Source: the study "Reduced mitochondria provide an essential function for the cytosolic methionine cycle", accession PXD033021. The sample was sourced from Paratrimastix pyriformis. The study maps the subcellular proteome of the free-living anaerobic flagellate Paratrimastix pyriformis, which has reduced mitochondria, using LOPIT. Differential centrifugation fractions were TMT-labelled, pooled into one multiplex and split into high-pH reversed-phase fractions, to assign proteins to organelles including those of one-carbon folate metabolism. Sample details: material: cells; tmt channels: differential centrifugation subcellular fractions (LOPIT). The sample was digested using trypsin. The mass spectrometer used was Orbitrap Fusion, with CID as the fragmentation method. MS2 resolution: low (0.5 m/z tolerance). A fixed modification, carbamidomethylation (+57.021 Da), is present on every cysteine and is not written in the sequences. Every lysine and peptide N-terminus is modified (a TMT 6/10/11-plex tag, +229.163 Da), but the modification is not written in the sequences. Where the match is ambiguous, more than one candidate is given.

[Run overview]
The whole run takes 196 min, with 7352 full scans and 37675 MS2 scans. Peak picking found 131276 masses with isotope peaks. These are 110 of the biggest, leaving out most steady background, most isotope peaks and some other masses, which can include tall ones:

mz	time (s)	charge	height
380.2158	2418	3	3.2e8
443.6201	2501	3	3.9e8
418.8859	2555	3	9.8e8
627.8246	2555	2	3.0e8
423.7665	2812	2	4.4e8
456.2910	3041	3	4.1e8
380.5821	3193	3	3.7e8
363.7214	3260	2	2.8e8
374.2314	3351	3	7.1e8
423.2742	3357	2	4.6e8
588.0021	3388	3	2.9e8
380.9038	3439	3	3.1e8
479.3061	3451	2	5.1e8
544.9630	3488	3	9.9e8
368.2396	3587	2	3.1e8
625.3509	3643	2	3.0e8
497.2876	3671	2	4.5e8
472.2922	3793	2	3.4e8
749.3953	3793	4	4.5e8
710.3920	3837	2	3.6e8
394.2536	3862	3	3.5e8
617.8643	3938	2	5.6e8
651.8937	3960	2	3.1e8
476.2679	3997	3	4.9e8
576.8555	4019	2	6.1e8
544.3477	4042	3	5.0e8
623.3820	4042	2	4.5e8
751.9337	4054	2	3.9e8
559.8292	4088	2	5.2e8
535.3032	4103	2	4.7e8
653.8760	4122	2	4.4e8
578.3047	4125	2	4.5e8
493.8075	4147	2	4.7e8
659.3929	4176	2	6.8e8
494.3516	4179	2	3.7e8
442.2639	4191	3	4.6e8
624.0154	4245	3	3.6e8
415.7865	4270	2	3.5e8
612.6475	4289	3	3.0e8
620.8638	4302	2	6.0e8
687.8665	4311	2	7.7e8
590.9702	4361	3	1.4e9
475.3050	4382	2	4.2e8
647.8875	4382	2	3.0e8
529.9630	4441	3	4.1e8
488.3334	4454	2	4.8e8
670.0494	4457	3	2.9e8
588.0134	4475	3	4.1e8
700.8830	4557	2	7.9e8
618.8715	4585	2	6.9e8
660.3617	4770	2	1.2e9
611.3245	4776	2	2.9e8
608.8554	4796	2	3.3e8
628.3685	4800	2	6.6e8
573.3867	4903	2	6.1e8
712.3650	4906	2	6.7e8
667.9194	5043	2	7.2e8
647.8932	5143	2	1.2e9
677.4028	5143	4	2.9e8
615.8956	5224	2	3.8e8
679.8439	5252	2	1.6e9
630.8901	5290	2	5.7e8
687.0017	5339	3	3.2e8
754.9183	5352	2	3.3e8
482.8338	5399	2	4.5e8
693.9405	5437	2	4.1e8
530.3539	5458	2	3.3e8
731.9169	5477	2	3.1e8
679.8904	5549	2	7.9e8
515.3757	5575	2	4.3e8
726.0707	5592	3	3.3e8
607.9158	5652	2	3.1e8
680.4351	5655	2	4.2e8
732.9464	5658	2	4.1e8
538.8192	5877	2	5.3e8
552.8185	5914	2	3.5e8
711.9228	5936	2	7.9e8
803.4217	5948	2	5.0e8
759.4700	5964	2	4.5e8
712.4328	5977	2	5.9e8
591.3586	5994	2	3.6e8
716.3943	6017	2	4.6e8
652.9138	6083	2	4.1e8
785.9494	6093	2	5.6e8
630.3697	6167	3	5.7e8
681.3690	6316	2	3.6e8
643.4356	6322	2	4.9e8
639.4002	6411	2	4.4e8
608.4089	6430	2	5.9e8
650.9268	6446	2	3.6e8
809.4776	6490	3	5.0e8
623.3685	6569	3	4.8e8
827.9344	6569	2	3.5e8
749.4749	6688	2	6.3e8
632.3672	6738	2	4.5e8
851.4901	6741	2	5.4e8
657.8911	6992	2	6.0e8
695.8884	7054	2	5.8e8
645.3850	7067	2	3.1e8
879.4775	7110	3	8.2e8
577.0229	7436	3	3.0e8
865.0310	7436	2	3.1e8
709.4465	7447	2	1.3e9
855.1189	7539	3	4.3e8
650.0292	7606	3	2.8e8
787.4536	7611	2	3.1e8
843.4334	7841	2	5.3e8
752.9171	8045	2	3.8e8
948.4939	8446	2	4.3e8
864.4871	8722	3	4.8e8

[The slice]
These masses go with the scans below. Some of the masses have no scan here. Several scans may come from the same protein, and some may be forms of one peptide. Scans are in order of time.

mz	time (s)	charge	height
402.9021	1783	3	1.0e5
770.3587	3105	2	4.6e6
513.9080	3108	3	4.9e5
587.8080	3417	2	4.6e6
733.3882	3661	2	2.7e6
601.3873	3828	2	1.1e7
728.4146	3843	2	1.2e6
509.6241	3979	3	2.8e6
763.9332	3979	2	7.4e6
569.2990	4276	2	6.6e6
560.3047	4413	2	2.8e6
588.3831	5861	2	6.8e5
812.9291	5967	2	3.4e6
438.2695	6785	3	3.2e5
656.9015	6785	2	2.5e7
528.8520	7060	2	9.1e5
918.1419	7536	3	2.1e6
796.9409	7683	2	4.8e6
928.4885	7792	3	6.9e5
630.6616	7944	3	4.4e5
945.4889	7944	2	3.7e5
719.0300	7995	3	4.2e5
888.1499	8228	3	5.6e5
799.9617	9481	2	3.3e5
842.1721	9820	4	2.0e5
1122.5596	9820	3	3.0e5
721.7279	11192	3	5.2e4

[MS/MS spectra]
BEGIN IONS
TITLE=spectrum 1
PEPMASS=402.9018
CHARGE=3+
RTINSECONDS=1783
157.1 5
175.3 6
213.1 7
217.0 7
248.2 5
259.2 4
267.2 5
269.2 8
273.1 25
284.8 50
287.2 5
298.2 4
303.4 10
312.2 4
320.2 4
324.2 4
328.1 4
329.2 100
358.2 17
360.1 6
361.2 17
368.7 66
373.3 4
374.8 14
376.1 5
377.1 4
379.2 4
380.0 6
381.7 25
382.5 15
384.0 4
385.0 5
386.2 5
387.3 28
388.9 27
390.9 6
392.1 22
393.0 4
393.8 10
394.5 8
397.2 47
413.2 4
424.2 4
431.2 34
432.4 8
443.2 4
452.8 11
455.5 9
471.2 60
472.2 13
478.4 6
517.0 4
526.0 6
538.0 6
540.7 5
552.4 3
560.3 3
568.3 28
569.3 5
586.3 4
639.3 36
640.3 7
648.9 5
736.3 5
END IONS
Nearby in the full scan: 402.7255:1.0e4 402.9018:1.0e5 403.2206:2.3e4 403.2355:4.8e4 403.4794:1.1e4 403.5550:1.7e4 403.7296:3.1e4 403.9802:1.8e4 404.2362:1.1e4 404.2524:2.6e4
Candidate: GAIPAHQQR
Posterior probability: 0.99
From: Cytoplasmic dynein 2 heavy chain 1 (PAPYR_7169, A0ABQ8UDN6)
Fragment assignments: [(157.1, "y1-H2O"), (259.2, "a1"), (284.8, "y4++ or b4++"), (287.2, "b1"), (358.2, "b2"), (368.7, "y6++"), (388.9, "b6++"), (397.2, "parent-H2O+++"), (413.2, "y3-H2O"), (431.2, "y3"), (432.4, "y3 isotope"), (443.2, "a3"), (452.8, "b7++"), (471.2, "b3"), (472.2, "b3 isotope"), (568.3, "y4 or b4"), (639.3, "y5"), (640.3, "y5 isotope"), (736.3, "y6")]

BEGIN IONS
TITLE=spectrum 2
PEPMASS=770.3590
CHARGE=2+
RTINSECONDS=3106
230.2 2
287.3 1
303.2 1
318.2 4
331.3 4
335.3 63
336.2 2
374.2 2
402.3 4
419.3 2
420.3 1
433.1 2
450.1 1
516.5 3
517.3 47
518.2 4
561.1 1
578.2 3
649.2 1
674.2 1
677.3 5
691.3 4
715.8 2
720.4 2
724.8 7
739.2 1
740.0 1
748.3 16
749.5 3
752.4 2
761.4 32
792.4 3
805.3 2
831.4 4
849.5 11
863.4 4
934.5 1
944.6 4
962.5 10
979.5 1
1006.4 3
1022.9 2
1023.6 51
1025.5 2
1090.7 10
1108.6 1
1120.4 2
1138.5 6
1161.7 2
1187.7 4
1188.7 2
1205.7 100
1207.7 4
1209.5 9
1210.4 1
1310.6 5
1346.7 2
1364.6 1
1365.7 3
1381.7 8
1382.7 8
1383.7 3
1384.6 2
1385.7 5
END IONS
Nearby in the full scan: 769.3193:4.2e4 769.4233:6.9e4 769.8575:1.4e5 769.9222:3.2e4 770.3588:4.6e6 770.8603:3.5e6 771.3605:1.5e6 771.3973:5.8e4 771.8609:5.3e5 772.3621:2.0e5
Candidate: TADCATLQDCR
Posterior probability: 0.99
From: PSI domain-containing protein (PAPYR_6988, A0ABQ8UE38)
Fragment assignments: [(318.2, "y2-NH3"), (331.3, "b1"), (335.3, "y2"), (402.3, "b2"), (517.3, "b3"), (518.2, "b3 isotope"), (578.2, "y4"), (677.3, "b4"), (691.3, "y5"), (748.3, "b5"), (749.5, "b5 isotope"), (761.4, "parent-H2O++"), (792.4, "y6"), (831.4, "b6-H2O"), (849.5, "b6"), (863.4, "y7"), (944.6, "b7-H2O"), (962.5, "b7"), (1006.4, "y8-NH3"), (1023.6, "y8"), (1090.7, "b8"), (1120.4, "y9-H2O"), (1138.5, "y9"), (1187.7, "b9-H2O"), (1205.7, "b9"), (1209.5, "y10"), (1210.4, "y10 isotope"), (1365.7, "b10")]

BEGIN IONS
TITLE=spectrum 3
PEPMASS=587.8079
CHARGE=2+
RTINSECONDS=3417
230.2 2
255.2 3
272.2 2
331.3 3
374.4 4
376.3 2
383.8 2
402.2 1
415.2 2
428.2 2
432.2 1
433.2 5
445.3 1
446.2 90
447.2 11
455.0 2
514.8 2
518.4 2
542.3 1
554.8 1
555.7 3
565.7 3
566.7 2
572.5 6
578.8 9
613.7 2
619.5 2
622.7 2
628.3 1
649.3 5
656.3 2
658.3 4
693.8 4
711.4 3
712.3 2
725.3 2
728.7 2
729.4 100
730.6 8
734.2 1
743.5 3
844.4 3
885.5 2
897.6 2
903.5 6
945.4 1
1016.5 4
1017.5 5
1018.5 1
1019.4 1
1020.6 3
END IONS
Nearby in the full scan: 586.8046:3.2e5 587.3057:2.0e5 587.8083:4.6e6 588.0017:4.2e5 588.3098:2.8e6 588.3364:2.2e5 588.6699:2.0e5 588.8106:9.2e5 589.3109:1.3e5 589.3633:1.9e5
Candidate: TDPLSCPR
Posterior probability: 0.99
From: PSI domain-containing protein (PAPYR_6988, A0ABQ8UE38)
Fragment assignments: [(255.2, "y2-NH3"), (331.3, "b1"), (428.2, "b2-H2O"), (432.2, "y3"), (446.2, "b2"), (447.2, "b2 isotope"), (578.8, "parent-H2O++"), (656.3, "b4"), (711.4, "y6-H2O"), (712.3, "y6-H2O isotope"), (729.4, "y6"), (743.5, "b5"), (844.4, "y7"), (903.5, "b6")]

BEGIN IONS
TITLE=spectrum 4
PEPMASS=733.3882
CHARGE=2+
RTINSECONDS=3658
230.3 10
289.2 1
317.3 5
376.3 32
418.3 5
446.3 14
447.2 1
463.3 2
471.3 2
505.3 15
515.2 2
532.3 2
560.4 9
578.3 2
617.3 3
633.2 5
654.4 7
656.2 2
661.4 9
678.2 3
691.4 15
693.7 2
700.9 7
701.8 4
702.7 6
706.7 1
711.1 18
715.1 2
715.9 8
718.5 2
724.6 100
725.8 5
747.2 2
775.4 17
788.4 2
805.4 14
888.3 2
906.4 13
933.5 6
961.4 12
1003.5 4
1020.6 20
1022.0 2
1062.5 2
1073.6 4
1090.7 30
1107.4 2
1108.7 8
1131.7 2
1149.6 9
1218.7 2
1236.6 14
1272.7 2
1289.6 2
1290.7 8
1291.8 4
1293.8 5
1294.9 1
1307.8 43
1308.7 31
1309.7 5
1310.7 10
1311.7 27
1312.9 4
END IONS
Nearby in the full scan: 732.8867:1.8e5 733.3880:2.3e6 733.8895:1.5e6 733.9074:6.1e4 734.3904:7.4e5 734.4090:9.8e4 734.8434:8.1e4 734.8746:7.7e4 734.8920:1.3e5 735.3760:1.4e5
Candidate: SENTNWEK
Posterior probability: 0.99
From: Rab5-interacting protein (PAPYR_9236, A0ABQ8U8U9)
Fragment assignments: [(289.2, "a1"), (317.3, "b1"), (376.3, "y1"), (418.3, "a2"), (446.3, "b2"), (447.2, "b2 isotope"), (505.3, "y2"), (532.3, "a3"), (560.4, "b3"), (661.4, "b4"), (691.4, "y3"), (724.6, "parent-H2O++"), (775.4, "b5"), (788.4, "y4-NH3"), (805.4, "y4"), (906.4, "y5"), (933.5, "a6"), (961.4, "b6"), (1003.5, "y6-NH3"), (1020.6, "y6"), (1073.6, "b7-NH3"), (1090.7, "b7"), (1131.7, "y7-H2O"), (1149.6, "y7")]

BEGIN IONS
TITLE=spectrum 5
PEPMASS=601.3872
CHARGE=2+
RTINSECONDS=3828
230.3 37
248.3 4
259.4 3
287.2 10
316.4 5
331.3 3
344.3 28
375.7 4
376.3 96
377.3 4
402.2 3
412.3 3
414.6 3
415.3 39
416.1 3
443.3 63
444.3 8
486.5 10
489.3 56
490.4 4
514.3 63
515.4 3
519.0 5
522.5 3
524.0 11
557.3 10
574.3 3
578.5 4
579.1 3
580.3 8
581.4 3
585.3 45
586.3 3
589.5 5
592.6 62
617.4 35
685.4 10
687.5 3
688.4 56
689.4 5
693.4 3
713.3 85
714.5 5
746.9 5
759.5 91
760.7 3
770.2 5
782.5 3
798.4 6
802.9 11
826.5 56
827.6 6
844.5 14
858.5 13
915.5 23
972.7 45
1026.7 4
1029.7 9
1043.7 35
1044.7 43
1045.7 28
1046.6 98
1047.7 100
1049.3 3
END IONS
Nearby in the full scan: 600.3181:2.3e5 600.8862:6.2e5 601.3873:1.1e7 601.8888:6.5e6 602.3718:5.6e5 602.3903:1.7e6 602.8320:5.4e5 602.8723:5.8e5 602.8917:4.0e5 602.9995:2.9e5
Candidate: GGVAAQIK
Posterior probability: 0.99
From: Eukaryotic translation initiation factor 5B (PAPYR_201, A0ABQ8UV46)
Fragment assignments: [(287.2, "b1"), (344.3, "b2"), (376.3, "y1"), (377.3, "y1 isotope"), (415.3, "a3"), (443.3, "b3"), (444.3, "b3 isotope"), (489.3, "y2"), (490.4, "y2 isotope"), (514.3, "b4"), (515.4, "b4 isotope"), (557.3, "a5"), (585.3, "b5"), (586.3, "b5 isotope"), (592.6, "parent-H2O++"), (617.4, "y3"), (685.4, "a6"), (688.4, "y4"), (689.4, "y4 isotope"), (713.3, "b6"), (714.5, "b6 isotope"), (759.5, "y5"), (760.7, "y5 isotope"), (826.5, "b7"), (827.6, "b7 isotope"), (858.5, "y6"), (915.5, "y7")]

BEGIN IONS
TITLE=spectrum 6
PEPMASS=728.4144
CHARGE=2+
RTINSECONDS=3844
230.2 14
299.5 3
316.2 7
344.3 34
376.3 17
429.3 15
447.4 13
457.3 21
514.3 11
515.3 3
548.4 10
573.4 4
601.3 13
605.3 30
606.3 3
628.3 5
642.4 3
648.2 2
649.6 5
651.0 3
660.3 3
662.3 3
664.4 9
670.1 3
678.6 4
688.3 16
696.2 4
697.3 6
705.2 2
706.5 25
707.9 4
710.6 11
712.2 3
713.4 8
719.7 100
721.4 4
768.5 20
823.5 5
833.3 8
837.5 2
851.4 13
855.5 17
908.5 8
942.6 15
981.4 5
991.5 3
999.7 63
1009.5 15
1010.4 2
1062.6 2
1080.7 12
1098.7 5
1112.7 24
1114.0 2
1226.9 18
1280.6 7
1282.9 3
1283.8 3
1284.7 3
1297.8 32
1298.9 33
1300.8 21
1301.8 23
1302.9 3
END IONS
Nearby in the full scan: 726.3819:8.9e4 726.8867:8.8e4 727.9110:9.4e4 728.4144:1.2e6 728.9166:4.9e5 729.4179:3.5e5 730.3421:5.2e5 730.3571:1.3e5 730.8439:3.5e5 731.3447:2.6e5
Candidate: NLGSSYGTAK
Posterior probability: 0.99
From: V-type proton ATPase proteolipid subunit (PAPYR_8582, A0ABQ8UAF8)
Fragment assignments: [(316.2, "a1"), (344.3, "b1"), (376.3, "y1"), (429.3, "a2 or y2-H2O"), (447.4, "y2"), (457.3, "b2"), (514.3, "b3"), (515.3, "b3 isotope"), (548.4, "y3"), (573.4, "a4"), (601.3, "b4"), (605.3, "y4"), (606.3, "y4 isotope"), (688.3, "b5"), (719.7, "parent-H2O++"), (768.5, "y5"), (823.5, "a6"), (837.5, "y6-H2O"), (851.4, "b6"), (855.5, "y6"), (908.5, "b7"), (942.6, "y7"), (991.5, "b8-H2O"), (999.7, "y8"), (1009.5, "b8"), (1010.4, "b8 isotope"), (1062.6, "b9-H2O"), (1080.7, "b9"), (1112.7, "y9")]

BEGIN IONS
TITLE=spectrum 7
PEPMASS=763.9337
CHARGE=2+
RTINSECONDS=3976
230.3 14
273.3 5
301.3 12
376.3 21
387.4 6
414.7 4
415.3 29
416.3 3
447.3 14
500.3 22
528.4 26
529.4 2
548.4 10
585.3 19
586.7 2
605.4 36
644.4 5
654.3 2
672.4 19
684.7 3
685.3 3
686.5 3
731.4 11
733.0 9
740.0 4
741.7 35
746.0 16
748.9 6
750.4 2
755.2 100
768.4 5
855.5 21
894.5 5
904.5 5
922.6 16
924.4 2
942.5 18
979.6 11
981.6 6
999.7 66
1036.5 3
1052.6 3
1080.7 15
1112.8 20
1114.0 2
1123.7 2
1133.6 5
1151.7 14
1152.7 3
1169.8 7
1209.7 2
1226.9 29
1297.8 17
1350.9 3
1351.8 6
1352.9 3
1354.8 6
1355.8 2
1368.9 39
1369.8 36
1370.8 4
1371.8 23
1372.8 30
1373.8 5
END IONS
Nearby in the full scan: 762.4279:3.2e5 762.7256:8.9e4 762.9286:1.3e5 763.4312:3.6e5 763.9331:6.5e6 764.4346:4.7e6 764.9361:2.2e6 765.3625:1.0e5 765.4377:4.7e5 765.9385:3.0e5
Compared with scan 6, this peptide measures about 71.04 Da heavier. The peaks in common include that scan's y2, y3, y4, y5, y6, y7, y8 and y9. Moved by the same mass: scan 6's b1 to 415.3 (b2 here), b2 to 528.4 (b3 here), b3 to 585.3 (b4 here), b4 to 672.4 (b5 here), b6 to 922.6 (b7 here).
Candidate: ANLGSSYGTAK
Posterior probability: 0.99
From: V-type proton ATPase proteolipid subunit (PAPYR_8582, A0ABQ8UAF8)
Fragment assignments: [(273.3, "a1"), (301.3, "b1"), (376.3, "y1"), (387.4, "a2"), (415.3, "b2"), (416.3, "b2 isotope"), (447.3, "y2"), (500.3, "a3 or y8++"), (528.4, "b3"), (529.4, "b3 isotope"), (548.4, "y3"), (585.3, "b4"), (605.4, "y4"), (644.4, "a5"), (672.4, "b5"), (750.4, "y5-H2O"), (755.2, "parent-H2O++"), (768.4, "y5"), (855.5, "y6"), (894.5, "a7"), (904.5, "b7-H2O"), (922.6, "b7"), (924.4, "y7-H2O"), (942.5, "y7"), (979.6, "b8"), (981.6, "y8-H2O"), (999.7, "y8"), (1052.6, "a9"), (1080.7, "b9"), (1112.8, "y9"), (1123.7, "a10"), (1133.6, "b10-H2O"), (1151.7, "b10"), (1152.7, "b10 isotope"), (1209.7, "y10-NH3")]

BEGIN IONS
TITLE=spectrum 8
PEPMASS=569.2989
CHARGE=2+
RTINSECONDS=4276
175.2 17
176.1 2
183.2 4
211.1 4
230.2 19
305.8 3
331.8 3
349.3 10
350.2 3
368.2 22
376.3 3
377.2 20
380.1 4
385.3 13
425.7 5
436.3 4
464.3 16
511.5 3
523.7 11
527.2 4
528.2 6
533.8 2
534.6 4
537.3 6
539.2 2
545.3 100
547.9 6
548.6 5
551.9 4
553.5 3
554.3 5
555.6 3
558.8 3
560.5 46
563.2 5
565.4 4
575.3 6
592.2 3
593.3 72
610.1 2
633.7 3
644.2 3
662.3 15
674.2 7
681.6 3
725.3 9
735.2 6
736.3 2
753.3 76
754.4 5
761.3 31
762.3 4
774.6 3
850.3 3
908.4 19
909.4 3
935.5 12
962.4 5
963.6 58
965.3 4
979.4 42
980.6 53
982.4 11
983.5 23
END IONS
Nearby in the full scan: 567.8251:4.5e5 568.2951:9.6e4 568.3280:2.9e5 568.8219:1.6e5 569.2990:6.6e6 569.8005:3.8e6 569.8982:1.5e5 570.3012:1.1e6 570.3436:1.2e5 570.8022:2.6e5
Candidate: FSECPLR
Posterior probability: 0.99
From: PSI domain-containing protein (PAPYR_6988, A0ABQ8UE38)
Fragment assignments: [(175.2, "y1"), (349.3, "a1"), (368.2, "y3-NH3"), (377.2, "b1"), (385.3, "y3"), (436.3, "a2"), (464.3, "b2"), (528.2, "y4-NH3"), (545.3, "y4"), (560.5, "parent-H2O++"), (565.4, "a3"), (575.3, "b3-H2O"), (593.3, "b3"), (725.3, "a4"), (753.3, "b4"), (754.4, "b4 isotope"), (761.3, "y6"), (762.3, "y6 isotope"), (850.3, "b5"), (935.5, "a6"), (963.6, "b6")]

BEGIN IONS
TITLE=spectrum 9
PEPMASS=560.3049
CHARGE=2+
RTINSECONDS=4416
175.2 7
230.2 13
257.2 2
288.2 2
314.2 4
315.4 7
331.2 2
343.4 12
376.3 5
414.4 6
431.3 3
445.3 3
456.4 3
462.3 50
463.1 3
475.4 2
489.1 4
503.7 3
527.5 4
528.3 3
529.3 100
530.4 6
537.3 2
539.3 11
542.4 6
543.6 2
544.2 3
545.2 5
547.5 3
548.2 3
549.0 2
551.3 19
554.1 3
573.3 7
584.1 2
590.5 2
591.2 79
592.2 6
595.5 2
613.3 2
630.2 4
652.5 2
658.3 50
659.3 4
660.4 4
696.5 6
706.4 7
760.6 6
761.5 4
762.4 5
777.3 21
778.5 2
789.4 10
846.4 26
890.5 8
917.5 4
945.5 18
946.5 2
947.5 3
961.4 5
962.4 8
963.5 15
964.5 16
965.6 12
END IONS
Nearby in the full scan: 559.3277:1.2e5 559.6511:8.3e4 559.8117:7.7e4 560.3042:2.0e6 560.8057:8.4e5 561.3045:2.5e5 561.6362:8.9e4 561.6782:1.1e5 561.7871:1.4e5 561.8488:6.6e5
Candidate: LADEMGVR
Posterior probability: 0.99
From: Eukaryotic translation initiation factor 5B (PAPYR_201, A0ABQ8UV46)
Fragment assignments: [(175.2, "y1"), (257.2, "y2-NH3"), (314.2, "y3-NH3"), (331.2, "y3"), (343.4, "b1"), (414.4, "b2"), (445.3, "y4-NH3"), (462.3, "y4"), (463.1, "y4 isotope"), (529.3, "b3"), (530.4, "b3 isotope"), (551.3, "parent-H2O++"), (573.3, "y5-H2O"), (591.2, "y5"), (592.2, "y5 isotope"), (658.3, "b4"), (659.3, "b4 isotope"), (706.4, "y6"), (777.3, "y7"), (789.4, "b5"), (846.4, "b6"), (917.5, "a7"), (945.5, "b7"), (946.5, "b7 isotope")]

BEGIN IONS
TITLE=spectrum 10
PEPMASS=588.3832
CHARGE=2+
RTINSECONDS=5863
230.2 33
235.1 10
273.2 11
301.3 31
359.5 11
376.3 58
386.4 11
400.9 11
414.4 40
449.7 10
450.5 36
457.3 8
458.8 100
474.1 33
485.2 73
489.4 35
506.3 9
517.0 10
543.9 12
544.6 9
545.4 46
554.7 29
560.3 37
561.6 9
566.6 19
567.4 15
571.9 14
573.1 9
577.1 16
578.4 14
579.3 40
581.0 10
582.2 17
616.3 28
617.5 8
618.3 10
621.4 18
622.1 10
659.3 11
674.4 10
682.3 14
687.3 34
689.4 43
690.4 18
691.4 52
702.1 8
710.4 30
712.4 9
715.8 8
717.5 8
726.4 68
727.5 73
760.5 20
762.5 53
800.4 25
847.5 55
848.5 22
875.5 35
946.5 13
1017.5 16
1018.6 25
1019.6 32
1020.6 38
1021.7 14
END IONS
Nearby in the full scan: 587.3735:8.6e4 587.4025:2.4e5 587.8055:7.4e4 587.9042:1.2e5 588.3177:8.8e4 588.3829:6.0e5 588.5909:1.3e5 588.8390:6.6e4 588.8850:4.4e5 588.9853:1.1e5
Candidate: ALAMALK
Posterior probability: 0.99
From: Desumoylating isopeptidase 1 (PAPYR_4637, A0ABQ8UJD4)
Fragment assignments: [(273.2, "a1"), (301.3, "b1"), (376.3, "y1"), (414.4, "b2"), (457.3, "a3"), (485.2, "b3"), (489.4, "y2"), (560.3, "y3"), (579.3, "parent-H2O++"), (616.3, "b4"), (659.3, "a5"), (674.4, "y4-NH3"), (687.3, "b5"), (691.4, "y4"), (762.5, "y5"), (800.4, "b6"), (875.5, "y6")]

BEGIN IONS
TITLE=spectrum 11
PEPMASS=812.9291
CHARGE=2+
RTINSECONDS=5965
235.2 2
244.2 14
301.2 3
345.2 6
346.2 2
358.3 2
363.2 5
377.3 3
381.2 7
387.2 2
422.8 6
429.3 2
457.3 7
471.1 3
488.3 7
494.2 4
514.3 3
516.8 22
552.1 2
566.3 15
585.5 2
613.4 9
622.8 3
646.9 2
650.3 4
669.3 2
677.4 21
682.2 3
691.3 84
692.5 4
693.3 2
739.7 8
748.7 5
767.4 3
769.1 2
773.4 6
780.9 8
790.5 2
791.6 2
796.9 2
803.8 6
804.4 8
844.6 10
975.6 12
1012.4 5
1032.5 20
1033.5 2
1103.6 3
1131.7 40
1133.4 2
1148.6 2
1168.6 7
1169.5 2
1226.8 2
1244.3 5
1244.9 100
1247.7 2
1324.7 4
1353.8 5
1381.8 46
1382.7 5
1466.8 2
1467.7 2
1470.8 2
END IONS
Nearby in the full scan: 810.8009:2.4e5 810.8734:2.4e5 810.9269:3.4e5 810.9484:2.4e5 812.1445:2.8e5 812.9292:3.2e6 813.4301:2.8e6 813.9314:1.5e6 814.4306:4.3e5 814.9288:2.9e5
Candidate: AGVGVCAMGVLHPQ
Posterior probability: 0.99
From: V-type proton ATPase proteolipid subunit (PAPYR_8582, A0ABQ8UAF8)
Fragment assignments: [(244.2, "y2"), (301.2, "b1"), (358.3, "b2"), (363.2, "y3-H2O"), (381.2, "y3"), (429.3, "a3"), (457.3, "b3"), (494.2, "y4"), (514.3, "b4"), (613.4, "b5"), (650.3, "y6"), (691.3, "b12++"), (773.4, "b6"), (844.6, "b7"), (975.6, "b8"), (1012.4, "y9"), (1032.5, "b9"), (1033.5, "b9 isotope"), (1103.6, "a10"), (1131.7, "b10"), (1168.6, "y11"), (1169.5, "y11 isotope"), (1244.9, "b11"), (1324.7, "y13"), (1353.8, "a12"), (1381.8, "b12"), (1382.7, "b12 isotope")]

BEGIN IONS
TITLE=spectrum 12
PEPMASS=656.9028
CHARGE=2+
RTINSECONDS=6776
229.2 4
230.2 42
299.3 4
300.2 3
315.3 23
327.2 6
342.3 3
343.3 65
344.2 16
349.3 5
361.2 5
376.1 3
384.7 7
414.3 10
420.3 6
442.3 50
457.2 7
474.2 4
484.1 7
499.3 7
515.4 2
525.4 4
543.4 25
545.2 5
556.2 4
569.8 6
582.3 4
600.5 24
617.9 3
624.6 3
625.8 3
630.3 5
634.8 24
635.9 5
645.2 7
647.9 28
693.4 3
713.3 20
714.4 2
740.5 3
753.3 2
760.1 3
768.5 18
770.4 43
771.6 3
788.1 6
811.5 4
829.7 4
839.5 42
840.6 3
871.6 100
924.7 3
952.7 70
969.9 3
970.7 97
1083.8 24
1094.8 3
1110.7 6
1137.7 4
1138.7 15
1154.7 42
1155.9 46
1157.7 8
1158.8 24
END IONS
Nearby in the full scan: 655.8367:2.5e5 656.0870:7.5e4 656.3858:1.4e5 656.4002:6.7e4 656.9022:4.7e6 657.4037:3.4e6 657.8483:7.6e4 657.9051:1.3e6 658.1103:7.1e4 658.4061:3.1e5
Candidate: LVTGPAALWR
Posterior probability: 0.99
From: Rab5-interacting protein (PAPYR_9236, A0ABQ8U8U9)
Fragment assignments: [(315.3, "a1"), (343.3, "b1"), (361.2, "y2"), (414.3, "a2"), (442.3, "b2"), (457.2, "y3-NH3"), (474.2, "y3"), (515.4, "a3"), (525.4, "b3-H2O"), (543.4, "b3"), (545.2, "y4"), (582.3, "b4-H2O"), (600.5, "b4"), (647.9, "parent-H2O++"), (713.3, "y6"), (714.4, "y6 isotope"), (740.5, "a6"), (768.5, "b6"), (770.4, "y7"), (771.6, "y7 isotope"), (839.5, "b7"), (840.6, "b7 isotope"), (871.6, "y8"), (924.7, "a8"), (952.7, "b8"), (970.7, "y9"), (1138.7, "b9")]

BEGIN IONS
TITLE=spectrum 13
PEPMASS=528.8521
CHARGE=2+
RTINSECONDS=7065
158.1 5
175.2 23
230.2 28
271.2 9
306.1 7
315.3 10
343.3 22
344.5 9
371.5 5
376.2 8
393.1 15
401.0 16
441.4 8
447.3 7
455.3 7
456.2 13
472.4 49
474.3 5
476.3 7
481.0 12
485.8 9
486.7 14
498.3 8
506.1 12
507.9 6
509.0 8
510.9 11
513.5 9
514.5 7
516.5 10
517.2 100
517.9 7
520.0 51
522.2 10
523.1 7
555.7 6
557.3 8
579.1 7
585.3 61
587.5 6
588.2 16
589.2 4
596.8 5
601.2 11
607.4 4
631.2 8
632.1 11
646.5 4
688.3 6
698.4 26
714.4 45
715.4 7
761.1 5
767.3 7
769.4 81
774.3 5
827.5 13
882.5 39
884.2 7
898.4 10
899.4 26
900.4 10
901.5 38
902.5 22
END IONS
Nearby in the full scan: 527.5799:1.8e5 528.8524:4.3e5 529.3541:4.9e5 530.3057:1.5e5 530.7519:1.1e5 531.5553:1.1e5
Candidate: ILELALR
Posterior probability: 0.99
From: Cytoplasmic dynein 2 heavy chain 1 (PAPYR_7169, A0ABQ8UDN6)
Fragment assignments: [(158.1, "y1-NH3"), (175.2, "y1"), (271.2, "y2-NH3"), (315.3, "a1"), (343.3, "b1"), (455.3, "y4-NH3"), (456.2, "b2"), (472.4, "y4"), (520.0, "parent-H2O++"), (557.3, "a3"), (585.3, "b3"), (698.4, "b4"), (714.4, "y6"), (715.4, "y6 isotope"), (769.4, "b5"), (882.5, "b6")]

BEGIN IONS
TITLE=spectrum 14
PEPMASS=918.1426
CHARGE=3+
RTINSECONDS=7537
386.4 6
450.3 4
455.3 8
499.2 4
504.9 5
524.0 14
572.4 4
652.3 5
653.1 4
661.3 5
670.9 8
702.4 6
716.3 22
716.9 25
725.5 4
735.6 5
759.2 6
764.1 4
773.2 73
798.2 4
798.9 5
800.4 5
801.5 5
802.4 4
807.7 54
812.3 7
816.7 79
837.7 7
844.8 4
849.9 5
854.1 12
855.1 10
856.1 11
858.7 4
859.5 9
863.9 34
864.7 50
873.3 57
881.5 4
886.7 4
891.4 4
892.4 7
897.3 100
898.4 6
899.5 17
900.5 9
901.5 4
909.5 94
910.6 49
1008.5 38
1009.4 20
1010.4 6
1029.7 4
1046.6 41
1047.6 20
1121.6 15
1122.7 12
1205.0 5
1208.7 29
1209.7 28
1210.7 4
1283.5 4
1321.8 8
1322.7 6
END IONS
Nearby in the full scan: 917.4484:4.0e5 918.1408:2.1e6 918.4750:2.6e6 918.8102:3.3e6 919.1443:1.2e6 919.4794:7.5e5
Candidate: DRAEVVFPCQLSIVPSCIYNR
Posterior probability: 0.99
From: Eukaryotic translation initiation factor 5B (PAPYR_201, A0ABQ8UV46)
Fragment assignments: [(450.3, "b6++"), (455.3, "y7++"), (504.9, "y8++"), (524.0, "b7++"), (572.4, "b3"), (661.3, "y11++"), (716.3, "b10++ or y12-H2O++"), (773.2, "b11++"), (800.4, "b5"), (807.7, "b12-H2O++"), (812.3, "y6"), (816.7, "b12++"), (854.1, "y14++"), (873.3, "b13++"), (881.5, "b6-H2O"), (891.4, "y7-H2O"), (892.4, "y7-NH3"), (899.5, "b6"), (900.5, "b6 isotope"), (909.5, "y7"), (910.6, "y7 isotope"), (1008.5, "y8"), (1009.4, "y8 isotope"), (1029.7, "b7-NH3"), (1046.6, "b7"), (1047.6, "b7 isotope"), (1121.6, "y9"), (1122.7, "y9 isotope"), (1208.7, "y10"), (1209.7, "y10 isotope"), (1321.8, "y11"), (1322.7, "y11 isotope")]

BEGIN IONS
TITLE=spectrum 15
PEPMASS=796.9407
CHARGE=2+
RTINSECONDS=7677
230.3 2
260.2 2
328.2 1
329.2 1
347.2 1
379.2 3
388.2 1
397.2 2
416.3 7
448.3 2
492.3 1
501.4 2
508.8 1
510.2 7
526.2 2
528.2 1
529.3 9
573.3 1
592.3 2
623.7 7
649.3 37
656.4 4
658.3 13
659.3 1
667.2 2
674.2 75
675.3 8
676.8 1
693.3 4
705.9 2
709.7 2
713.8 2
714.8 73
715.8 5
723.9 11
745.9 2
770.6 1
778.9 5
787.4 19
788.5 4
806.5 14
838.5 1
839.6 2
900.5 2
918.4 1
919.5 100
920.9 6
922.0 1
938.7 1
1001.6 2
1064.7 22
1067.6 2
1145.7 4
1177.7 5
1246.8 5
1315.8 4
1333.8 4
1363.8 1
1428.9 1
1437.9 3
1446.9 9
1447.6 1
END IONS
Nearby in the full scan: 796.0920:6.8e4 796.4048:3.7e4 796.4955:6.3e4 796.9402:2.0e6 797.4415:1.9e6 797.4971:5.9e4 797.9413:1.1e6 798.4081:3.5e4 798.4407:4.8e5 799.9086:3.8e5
Candidate: AQYTLLPETSIQ
Posterior probability: 0.99
From: PSI domain-containing protein (PAPYR_6988, A0ABQ8UE38)
Fragment assignments: [(260.2, "y2"), (448.3, "y4"), (592.3, "b3"), (656.4, "y6-H2O"), (674.2, "y6"), (693.3, "b4"), (787.4, "y7"), (806.5, "b5"), (919.5, "b6"), (1145.7, "b8"), (1246.8, "b9"), (1315.8, "b10-H2O"), (1333.8, "b10"), (1446.9, "b11")]

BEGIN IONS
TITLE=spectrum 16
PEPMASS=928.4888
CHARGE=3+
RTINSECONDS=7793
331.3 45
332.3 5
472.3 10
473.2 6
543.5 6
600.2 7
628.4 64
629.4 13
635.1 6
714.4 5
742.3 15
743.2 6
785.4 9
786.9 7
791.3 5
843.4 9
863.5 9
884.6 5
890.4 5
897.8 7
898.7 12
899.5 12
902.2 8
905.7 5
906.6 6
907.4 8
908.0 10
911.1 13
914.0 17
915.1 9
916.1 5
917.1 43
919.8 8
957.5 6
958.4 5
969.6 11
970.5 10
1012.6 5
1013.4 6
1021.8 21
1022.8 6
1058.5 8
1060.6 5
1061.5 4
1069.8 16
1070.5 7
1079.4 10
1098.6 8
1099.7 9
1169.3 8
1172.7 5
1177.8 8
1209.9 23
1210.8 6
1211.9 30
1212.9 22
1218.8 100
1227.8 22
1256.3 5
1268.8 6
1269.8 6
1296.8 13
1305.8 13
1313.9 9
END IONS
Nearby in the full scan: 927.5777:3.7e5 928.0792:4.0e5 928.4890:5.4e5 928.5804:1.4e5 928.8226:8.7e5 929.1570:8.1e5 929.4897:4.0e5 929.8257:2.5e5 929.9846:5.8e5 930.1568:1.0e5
Candidate: TGIVNALAELGGDGNNTNTNPTVGVR
Posterior probability: 0.99
From: Intraflagellar transport protein 22 (PAPYR_3346, A0ABQ8UUC7)
Fragment assignments: [(331.3, "y3 or b1"), (628.4, "y6"), (629.4, "y6 isotope"), (714.4, "b5"), (742.3, "y7"), (743.2, "y7 isotope"), (785.4, "b6"), (786.9, "y16++"), (843.4, "y8 or y17++"), (863.5, "b16++"), (898.7, "b7"), (908.0, "y18++"), (914.0, "b17++"), (957.5, "y9"), (969.6, "b8"), (1012.6, "b19-H2O++"), (1021.8, "b19++"), (1058.5, "y10"), (1069.8, "b20-H2O++"), (1098.6, "b9"), (1172.7, "y11"), (1177.8, "b22++"), (1211.9, "b10"), (1212.9, "b10 isotope"), (1268.8, "b11"), (1269.8, "b11 isotope")]

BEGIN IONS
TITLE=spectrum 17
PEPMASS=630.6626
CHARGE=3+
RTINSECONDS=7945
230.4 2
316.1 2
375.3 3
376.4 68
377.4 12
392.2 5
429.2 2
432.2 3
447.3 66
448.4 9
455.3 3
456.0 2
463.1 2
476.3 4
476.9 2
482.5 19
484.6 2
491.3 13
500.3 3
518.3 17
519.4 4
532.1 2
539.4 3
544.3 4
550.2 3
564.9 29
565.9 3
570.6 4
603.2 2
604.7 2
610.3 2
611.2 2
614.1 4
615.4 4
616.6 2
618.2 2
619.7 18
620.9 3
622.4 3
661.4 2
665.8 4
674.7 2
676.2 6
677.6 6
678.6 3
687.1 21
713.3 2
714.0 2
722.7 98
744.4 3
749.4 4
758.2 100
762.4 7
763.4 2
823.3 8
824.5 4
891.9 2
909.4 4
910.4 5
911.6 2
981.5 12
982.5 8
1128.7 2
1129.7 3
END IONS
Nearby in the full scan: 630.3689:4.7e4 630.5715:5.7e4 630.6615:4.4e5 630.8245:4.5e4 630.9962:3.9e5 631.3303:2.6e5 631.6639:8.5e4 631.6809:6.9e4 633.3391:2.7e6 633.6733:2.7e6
Candidate: DSPFFSAFEDAAK
Posterior probability: 0.99
From: Cytoplasmic dynein 2 heavy chain 1 (PAPYR_7169, A0ABQ8UDN6)
Fragment assignments: [(376.4, "y1"), (377.4, "y1 isotope"), (429.2, "y2-H2O"), (432.2, "b2"), (447.3, "y2"), (448.4, "y2 isotope"), (455.3, "y6++"), (491.3, "b7++"), (500.3, "y3-H2O"), (518.3, "y3"), (519.4, "y3 isotope"), (564.9, "b8++"), (615.4, "y4-H2O"), (676.2, "b4"), (687.1, "b10++"), (713.3, "b11-H2O++"), (722.7, "b11++"), (744.4, "y5-H2O"), (758.2, "b12++"), (762.4, "y5"), (763.4, "y5 isotope"), (823.3, "b5"), (824.5, "b5 isotope"), (909.4, "y6"), (910.4, "b6"), (911.6, "b6 isotope"), (981.5, "b7"), (982.5, "b7 isotope")]

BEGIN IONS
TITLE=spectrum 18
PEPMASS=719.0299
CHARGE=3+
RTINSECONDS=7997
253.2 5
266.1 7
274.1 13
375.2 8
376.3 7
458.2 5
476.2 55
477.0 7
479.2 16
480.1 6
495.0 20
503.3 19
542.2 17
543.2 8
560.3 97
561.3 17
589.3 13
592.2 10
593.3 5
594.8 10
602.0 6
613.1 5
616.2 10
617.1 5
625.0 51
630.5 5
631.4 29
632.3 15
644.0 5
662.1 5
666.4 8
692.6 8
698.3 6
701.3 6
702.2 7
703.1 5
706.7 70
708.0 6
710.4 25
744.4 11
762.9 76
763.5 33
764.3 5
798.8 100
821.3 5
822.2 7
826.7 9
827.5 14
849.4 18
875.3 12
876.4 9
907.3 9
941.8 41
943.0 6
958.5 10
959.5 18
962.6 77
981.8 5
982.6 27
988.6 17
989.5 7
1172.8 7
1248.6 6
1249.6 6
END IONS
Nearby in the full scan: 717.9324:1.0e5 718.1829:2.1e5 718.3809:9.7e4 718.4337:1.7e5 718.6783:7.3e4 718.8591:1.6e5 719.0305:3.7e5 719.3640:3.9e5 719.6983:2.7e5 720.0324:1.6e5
Candidate: ENCEIIMEYIAGQTVR
Posterior probability: 0.99
From: non-specific serine/threonine protein kinase (PAPYR_3434, A0ABQ8UMK4)
Fragment assignments: [(274.1, "y2"), (375.2, "y3"), (503.3, "y4"), (542.2, "y5-H2O"), (560.3, "y5"), (561.3, "y5 isotope"), (625.0, "b8++"), (631.4, "y6"), (632.3, "y6 isotope"), (706.7, "b9++"), (744.4, "y7"), (762.9, "b10++"), (798.8, "b11++"), (826.7, "b12++"), (875.3, "b5"), (907.3, "y8"), (941.8, "b14++"), (988.6, "b6"), (989.5, "b6 isotope"), (1248.6, "b8")]

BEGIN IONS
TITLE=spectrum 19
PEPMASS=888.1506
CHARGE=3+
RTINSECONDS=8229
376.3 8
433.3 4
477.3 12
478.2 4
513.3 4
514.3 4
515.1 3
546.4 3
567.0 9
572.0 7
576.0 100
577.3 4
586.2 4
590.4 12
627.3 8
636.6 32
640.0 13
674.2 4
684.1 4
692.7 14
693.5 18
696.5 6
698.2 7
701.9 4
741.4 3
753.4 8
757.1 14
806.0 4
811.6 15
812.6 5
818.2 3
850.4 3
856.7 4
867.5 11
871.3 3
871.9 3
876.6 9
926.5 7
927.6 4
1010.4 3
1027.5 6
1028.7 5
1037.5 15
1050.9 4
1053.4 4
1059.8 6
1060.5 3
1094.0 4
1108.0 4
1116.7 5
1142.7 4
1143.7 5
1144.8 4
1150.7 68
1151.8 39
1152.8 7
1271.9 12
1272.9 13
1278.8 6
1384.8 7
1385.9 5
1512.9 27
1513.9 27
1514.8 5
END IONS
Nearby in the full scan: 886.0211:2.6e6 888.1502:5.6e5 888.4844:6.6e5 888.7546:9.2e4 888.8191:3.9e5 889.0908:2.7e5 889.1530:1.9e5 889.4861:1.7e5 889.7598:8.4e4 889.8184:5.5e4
Candidate: LGINALDTDELQPGENYLTK
Posterior probability: 0.99
From: KIF-binding protein (PAPYR_3125, A0ABQ8UMV5)
Fragment assignments: [(376.3, "y1"), (477.3, "y2"), (478.2, "y2 isotope"), (513.3, "b3"), (576.0, "y8++"), (590.4, "y3"), (627.3, "b4"), (636.6, "b10++"), (640.0, "y9++"), (692.7, "b11++"), (696.5, "y10++"), (753.4, "y4"), (757.1, "b12++"), (811.6, "b6"), (812.6, "b6 isotope"), (850.4, "y5-NH3"), (867.5, "y5"), (1027.5, "b8"), (1037.5, "b17++"), (1142.7, "b9"), (1150.7, "y8"), (1151.8, "y8 isotope"), (1384.8, "b11"), (1385.9, "b11 isotope"), (1512.9, "b12"), (1513.9, "b12 isotope")]

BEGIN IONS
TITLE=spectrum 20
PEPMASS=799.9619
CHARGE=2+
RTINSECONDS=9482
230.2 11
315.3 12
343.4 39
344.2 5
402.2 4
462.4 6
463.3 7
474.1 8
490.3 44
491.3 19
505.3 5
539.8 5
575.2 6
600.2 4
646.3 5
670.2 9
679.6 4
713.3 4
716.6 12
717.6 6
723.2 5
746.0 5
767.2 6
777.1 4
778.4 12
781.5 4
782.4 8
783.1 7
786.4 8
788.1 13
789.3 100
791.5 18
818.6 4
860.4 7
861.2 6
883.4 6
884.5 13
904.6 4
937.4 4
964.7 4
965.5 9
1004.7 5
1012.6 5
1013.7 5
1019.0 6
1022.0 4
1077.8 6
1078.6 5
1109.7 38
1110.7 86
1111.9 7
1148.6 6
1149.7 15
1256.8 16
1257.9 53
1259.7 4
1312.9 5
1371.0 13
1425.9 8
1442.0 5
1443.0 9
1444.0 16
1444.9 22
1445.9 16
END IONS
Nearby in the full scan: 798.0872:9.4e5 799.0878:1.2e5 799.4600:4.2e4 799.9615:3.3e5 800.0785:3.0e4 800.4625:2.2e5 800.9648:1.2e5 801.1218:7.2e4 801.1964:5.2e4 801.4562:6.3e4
Candidate: LFPETFIAYLR
Posterior probability: 0.99
From: RNA methyltransferase (PAPYR_3608, A0ABQ8US94)
Fragment assignments: [(315.3, "a1"), (343.4, "b1"), (462.4, "a2"), (490.3, "b2"), (491.3, "b2 isotope"), (505.3, "y4-NH3"), (716.6, "b4"), (717.6, "b4 isotope"), (964.7, "b6"), (1012.6, "y8"), (1077.8, "b7"), (1078.6, "b7 isotope"), (1109.7, "y9"), (1148.6, "b8"), (1256.8, "y10")]

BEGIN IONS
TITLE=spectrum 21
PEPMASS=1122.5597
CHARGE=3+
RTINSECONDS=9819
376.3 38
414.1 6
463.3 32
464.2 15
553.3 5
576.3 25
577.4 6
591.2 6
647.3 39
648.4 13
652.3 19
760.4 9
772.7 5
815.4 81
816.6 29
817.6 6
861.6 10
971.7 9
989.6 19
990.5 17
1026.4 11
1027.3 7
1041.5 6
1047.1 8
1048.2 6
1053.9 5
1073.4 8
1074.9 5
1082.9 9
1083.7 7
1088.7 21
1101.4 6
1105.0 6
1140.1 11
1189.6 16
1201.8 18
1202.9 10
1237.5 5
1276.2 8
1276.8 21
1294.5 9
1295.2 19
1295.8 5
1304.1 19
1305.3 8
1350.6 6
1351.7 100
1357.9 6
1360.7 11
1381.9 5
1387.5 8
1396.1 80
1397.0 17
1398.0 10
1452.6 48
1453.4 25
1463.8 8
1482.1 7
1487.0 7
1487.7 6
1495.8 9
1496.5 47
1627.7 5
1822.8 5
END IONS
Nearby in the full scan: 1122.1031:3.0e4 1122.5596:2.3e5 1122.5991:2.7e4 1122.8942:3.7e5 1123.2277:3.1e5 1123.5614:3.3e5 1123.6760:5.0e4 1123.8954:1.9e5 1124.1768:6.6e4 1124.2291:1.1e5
Candidate: YCVYPGFCGDQDMGDGLLVQTIALSK
Posterior probability: 0.99
From: Uncharacterized protein (PAPYR_1766, A0ABQ8UR90)
Fragment assignments: [(376.3, "y1"), (463.3, "y2"), (553.3, "b2"), (576.3, "y3"), (577.4, "y3 isotope"), (647.3, "y4"), (648.4, "y4 isotope"), (652.3, "b3"), (760.4, "y5"), (772.7, "y13++"), (815.4, "b4"), (816.6, "b4 isotope"), (861.6, "y6"), (971.7, "y7-H2O"), (989.6, "y7"), (1026.4, "b16++"), (1082.9, "b17++"), (1088.7, "y8"), (1201.8, "y9"), (1202.9, "y9 isotope"), (1276.2, "y22++"), (1294.5, "b21-H2O++"), (1304.1, "b21++"), (1357.9, "y23++"), (1396.1, "b23++"), (1452.6, "b24++"), (1487.0, "y12"), (1495.8, "b25++"), (1822.8, "b13")]

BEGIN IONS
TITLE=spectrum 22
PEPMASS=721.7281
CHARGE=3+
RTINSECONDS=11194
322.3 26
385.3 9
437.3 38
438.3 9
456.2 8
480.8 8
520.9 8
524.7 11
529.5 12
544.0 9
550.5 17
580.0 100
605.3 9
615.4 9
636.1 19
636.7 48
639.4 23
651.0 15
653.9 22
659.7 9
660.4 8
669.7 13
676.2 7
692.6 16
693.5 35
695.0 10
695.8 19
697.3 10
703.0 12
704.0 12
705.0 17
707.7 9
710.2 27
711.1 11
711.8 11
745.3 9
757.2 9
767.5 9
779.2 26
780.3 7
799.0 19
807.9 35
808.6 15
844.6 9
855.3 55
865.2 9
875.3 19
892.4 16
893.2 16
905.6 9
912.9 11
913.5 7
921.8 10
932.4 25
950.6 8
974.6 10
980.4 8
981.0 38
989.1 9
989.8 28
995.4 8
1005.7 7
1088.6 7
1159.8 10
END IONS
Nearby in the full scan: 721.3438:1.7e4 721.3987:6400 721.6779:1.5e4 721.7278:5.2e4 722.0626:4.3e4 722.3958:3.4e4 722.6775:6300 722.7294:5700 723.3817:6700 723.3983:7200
Candidate: LLDGEMAQAILQTLDFR
Posterior probability: 0.99
From: Desumoylating isopeptidase 1 (PAPYR_4637, A0ABQ8UJD4)
Fragment assignments: [(322.3, "y2"), (437.3, "y3"), (456.2, "b2"), (550.5, "y4"), (580.0, "b9++"), (636.7, "b10++"), (704.0, "y12++"), (757.2, "b12++ or b5"), (779.2, "y6"), (780.3, "y6 isotope"), (807.9, "b13++"), (855.3, "b14-H2O++"), (892.4, "y7"), (921.8, "b15++"), (1005.7, "y8")]

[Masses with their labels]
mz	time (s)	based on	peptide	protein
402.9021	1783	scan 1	GAIPAHQQR	Cytoplasmic dynein 2 heavy chain 1 (A0ABQ8UDN6)
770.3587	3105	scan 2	TADCATLQDCR	PSI domain-containing protein (A0ABQ8UE38)
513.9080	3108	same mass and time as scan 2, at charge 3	TADCATLQDCR	PSI domain-containing protein (A0ABQ8UE38)
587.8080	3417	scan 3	TDPLSCPR	PSI domain-containing protein (A0ABQ8UE38)
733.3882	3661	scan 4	SENTNWEK	Rab5-interacting protein (A0ABQ8U8U9)
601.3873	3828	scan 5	GGVAAQIK	Eukaryotic translation initiation factor 5B (A0ABQ8UV46)
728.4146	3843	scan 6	NLGSSYGTAK	V-type proton ATPase proteolipid subunit (A0ABQ8UAF8)
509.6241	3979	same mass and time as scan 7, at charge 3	ANLGSSYGTAK	V-type proton ATPase proteolipid subunit (A0ABQ8UAF8)
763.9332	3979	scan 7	ANLGSSYGTAK	V-type proton ATPase proteolipid subunit (A0ABQ8UAF8)
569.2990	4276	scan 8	FSECPLR	PSI domain-containing protein (A0ABQ8UE38)
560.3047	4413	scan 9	LADEMGVR	Eukaryotic translation initiation factor 5B (A0ABQ8UV46)
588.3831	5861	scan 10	ALAMALK	Desumoylating isopeptidase 1 (A0ABQ8UJD4)
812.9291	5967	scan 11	AGVGVCAMGVLHPQ	V-type proton ATPase proteolipid subunit (A0ABQ8UAF8)
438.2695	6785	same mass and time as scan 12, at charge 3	LVTGPAALWR	Rab5-interacting protein (A0ABQ8U8U9)
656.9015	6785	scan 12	LVTGPAALWR	Rab5-interacting protein (A0ABQ8U8U9)
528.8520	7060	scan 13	ILELALR	Cytoplasmic dynein 2 heavy chain 1 (A0ABQ8UDN6)
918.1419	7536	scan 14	DRAEVVFPCQLSIVPSCIYNR	Eukaryotic translation initiation factor 5B (A0ABQ8UV46)
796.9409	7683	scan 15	AQYTLLPETSIQ	PSI domain-containing protein (A0ABQ8UE38)
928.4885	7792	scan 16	TGIVNALAELGGDGNNTNTNPTVGVR	Intraflagellar transport protein 22 (A0ABQ8UUC7)
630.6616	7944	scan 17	DSPFFSAFEDAAK	Cytoplasmic dynein 2 heavy chain 1 (A0ABQ8UDN6)
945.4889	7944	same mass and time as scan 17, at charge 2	DSPFFSAFEDAAK	Cytoplasmic dynein 2 heavy chain 1 (A0ABQ8UDN6)
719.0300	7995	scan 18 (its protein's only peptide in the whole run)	ENCEIIMEYIAGQTVR	non-specific serine/threonine protein kinase (A0ABQ8UMK4) (rests on one peptide)
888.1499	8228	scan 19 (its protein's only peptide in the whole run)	LGINALDTDELQPGENYLTK	KIF-binding protein (A0ABQ8UMV5) (rests on one peptide)
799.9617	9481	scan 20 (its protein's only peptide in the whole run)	LFPETFIAYLR	RNA methyltransferase (A0ABQ8US94) (rests on one peptide)
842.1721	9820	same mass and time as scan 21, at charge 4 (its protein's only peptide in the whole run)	YCVYPGFCGDQDMGDGLLVQTIALSK	Uncharacterized protein (A0ABQ8UR90) (rests on one peptide)
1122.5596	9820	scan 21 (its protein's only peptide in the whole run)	YCVYPGFCGDQDMGDGLLVQTIALSK	Uncharacterized protein (A0ABQ8UR90) (rests on one peptide)
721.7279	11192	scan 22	LLDGEMAQAILQTLDFR	Desumoylating isopeptidase 1 (A0ABQ8UJD4)

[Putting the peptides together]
- Scans 1, 13 and 17: 3 peptides of Cytoplasmic dynein 2 heavy chain 1 (PAPYR_7169, A0ABQ8UDN6). These scans cover residues 711-723, 756-764 and 1435-1441 of its 1567 residues.
- Scans 2, 3, 8 and 15: 4 peptides of PSI domain-containing protein (PAPYR_6988, A0ABQ8UE38). These scans cover residues 346-352, 558-568, 809-816 and 976-987 of its 987 residues.
- Scans 4 and 12: 2 peptides of Rab5-interacting protein (PAPYR_9236, A0ABQ8U8U9). These scans cover residues 12-21 and 27-34 of its 124 residues.
- Scans 5, 9 and 14: 3 peptides of Eukaryotic translation initiation factor 5B (PAPYR_201, A0ABQ8UV46). These scans cover residues 92-99, 830-837 and 866-886 of its 1040 residues.
- Scans 6, 7 and 11: 3 peptides of V-type proton ATPase proteolipid subunit (PAPYR_8582, A0ABQ8UAF8). These scans cover residues 27-51 of its 161 residues.
- Scans 10 and 22: 2 peptides of Desumoylating isopeptidase 1 (PAPYR_4637, A0ABQ8UJD4). These scans cover residues 393-399 and 418-434 of its 464 residues.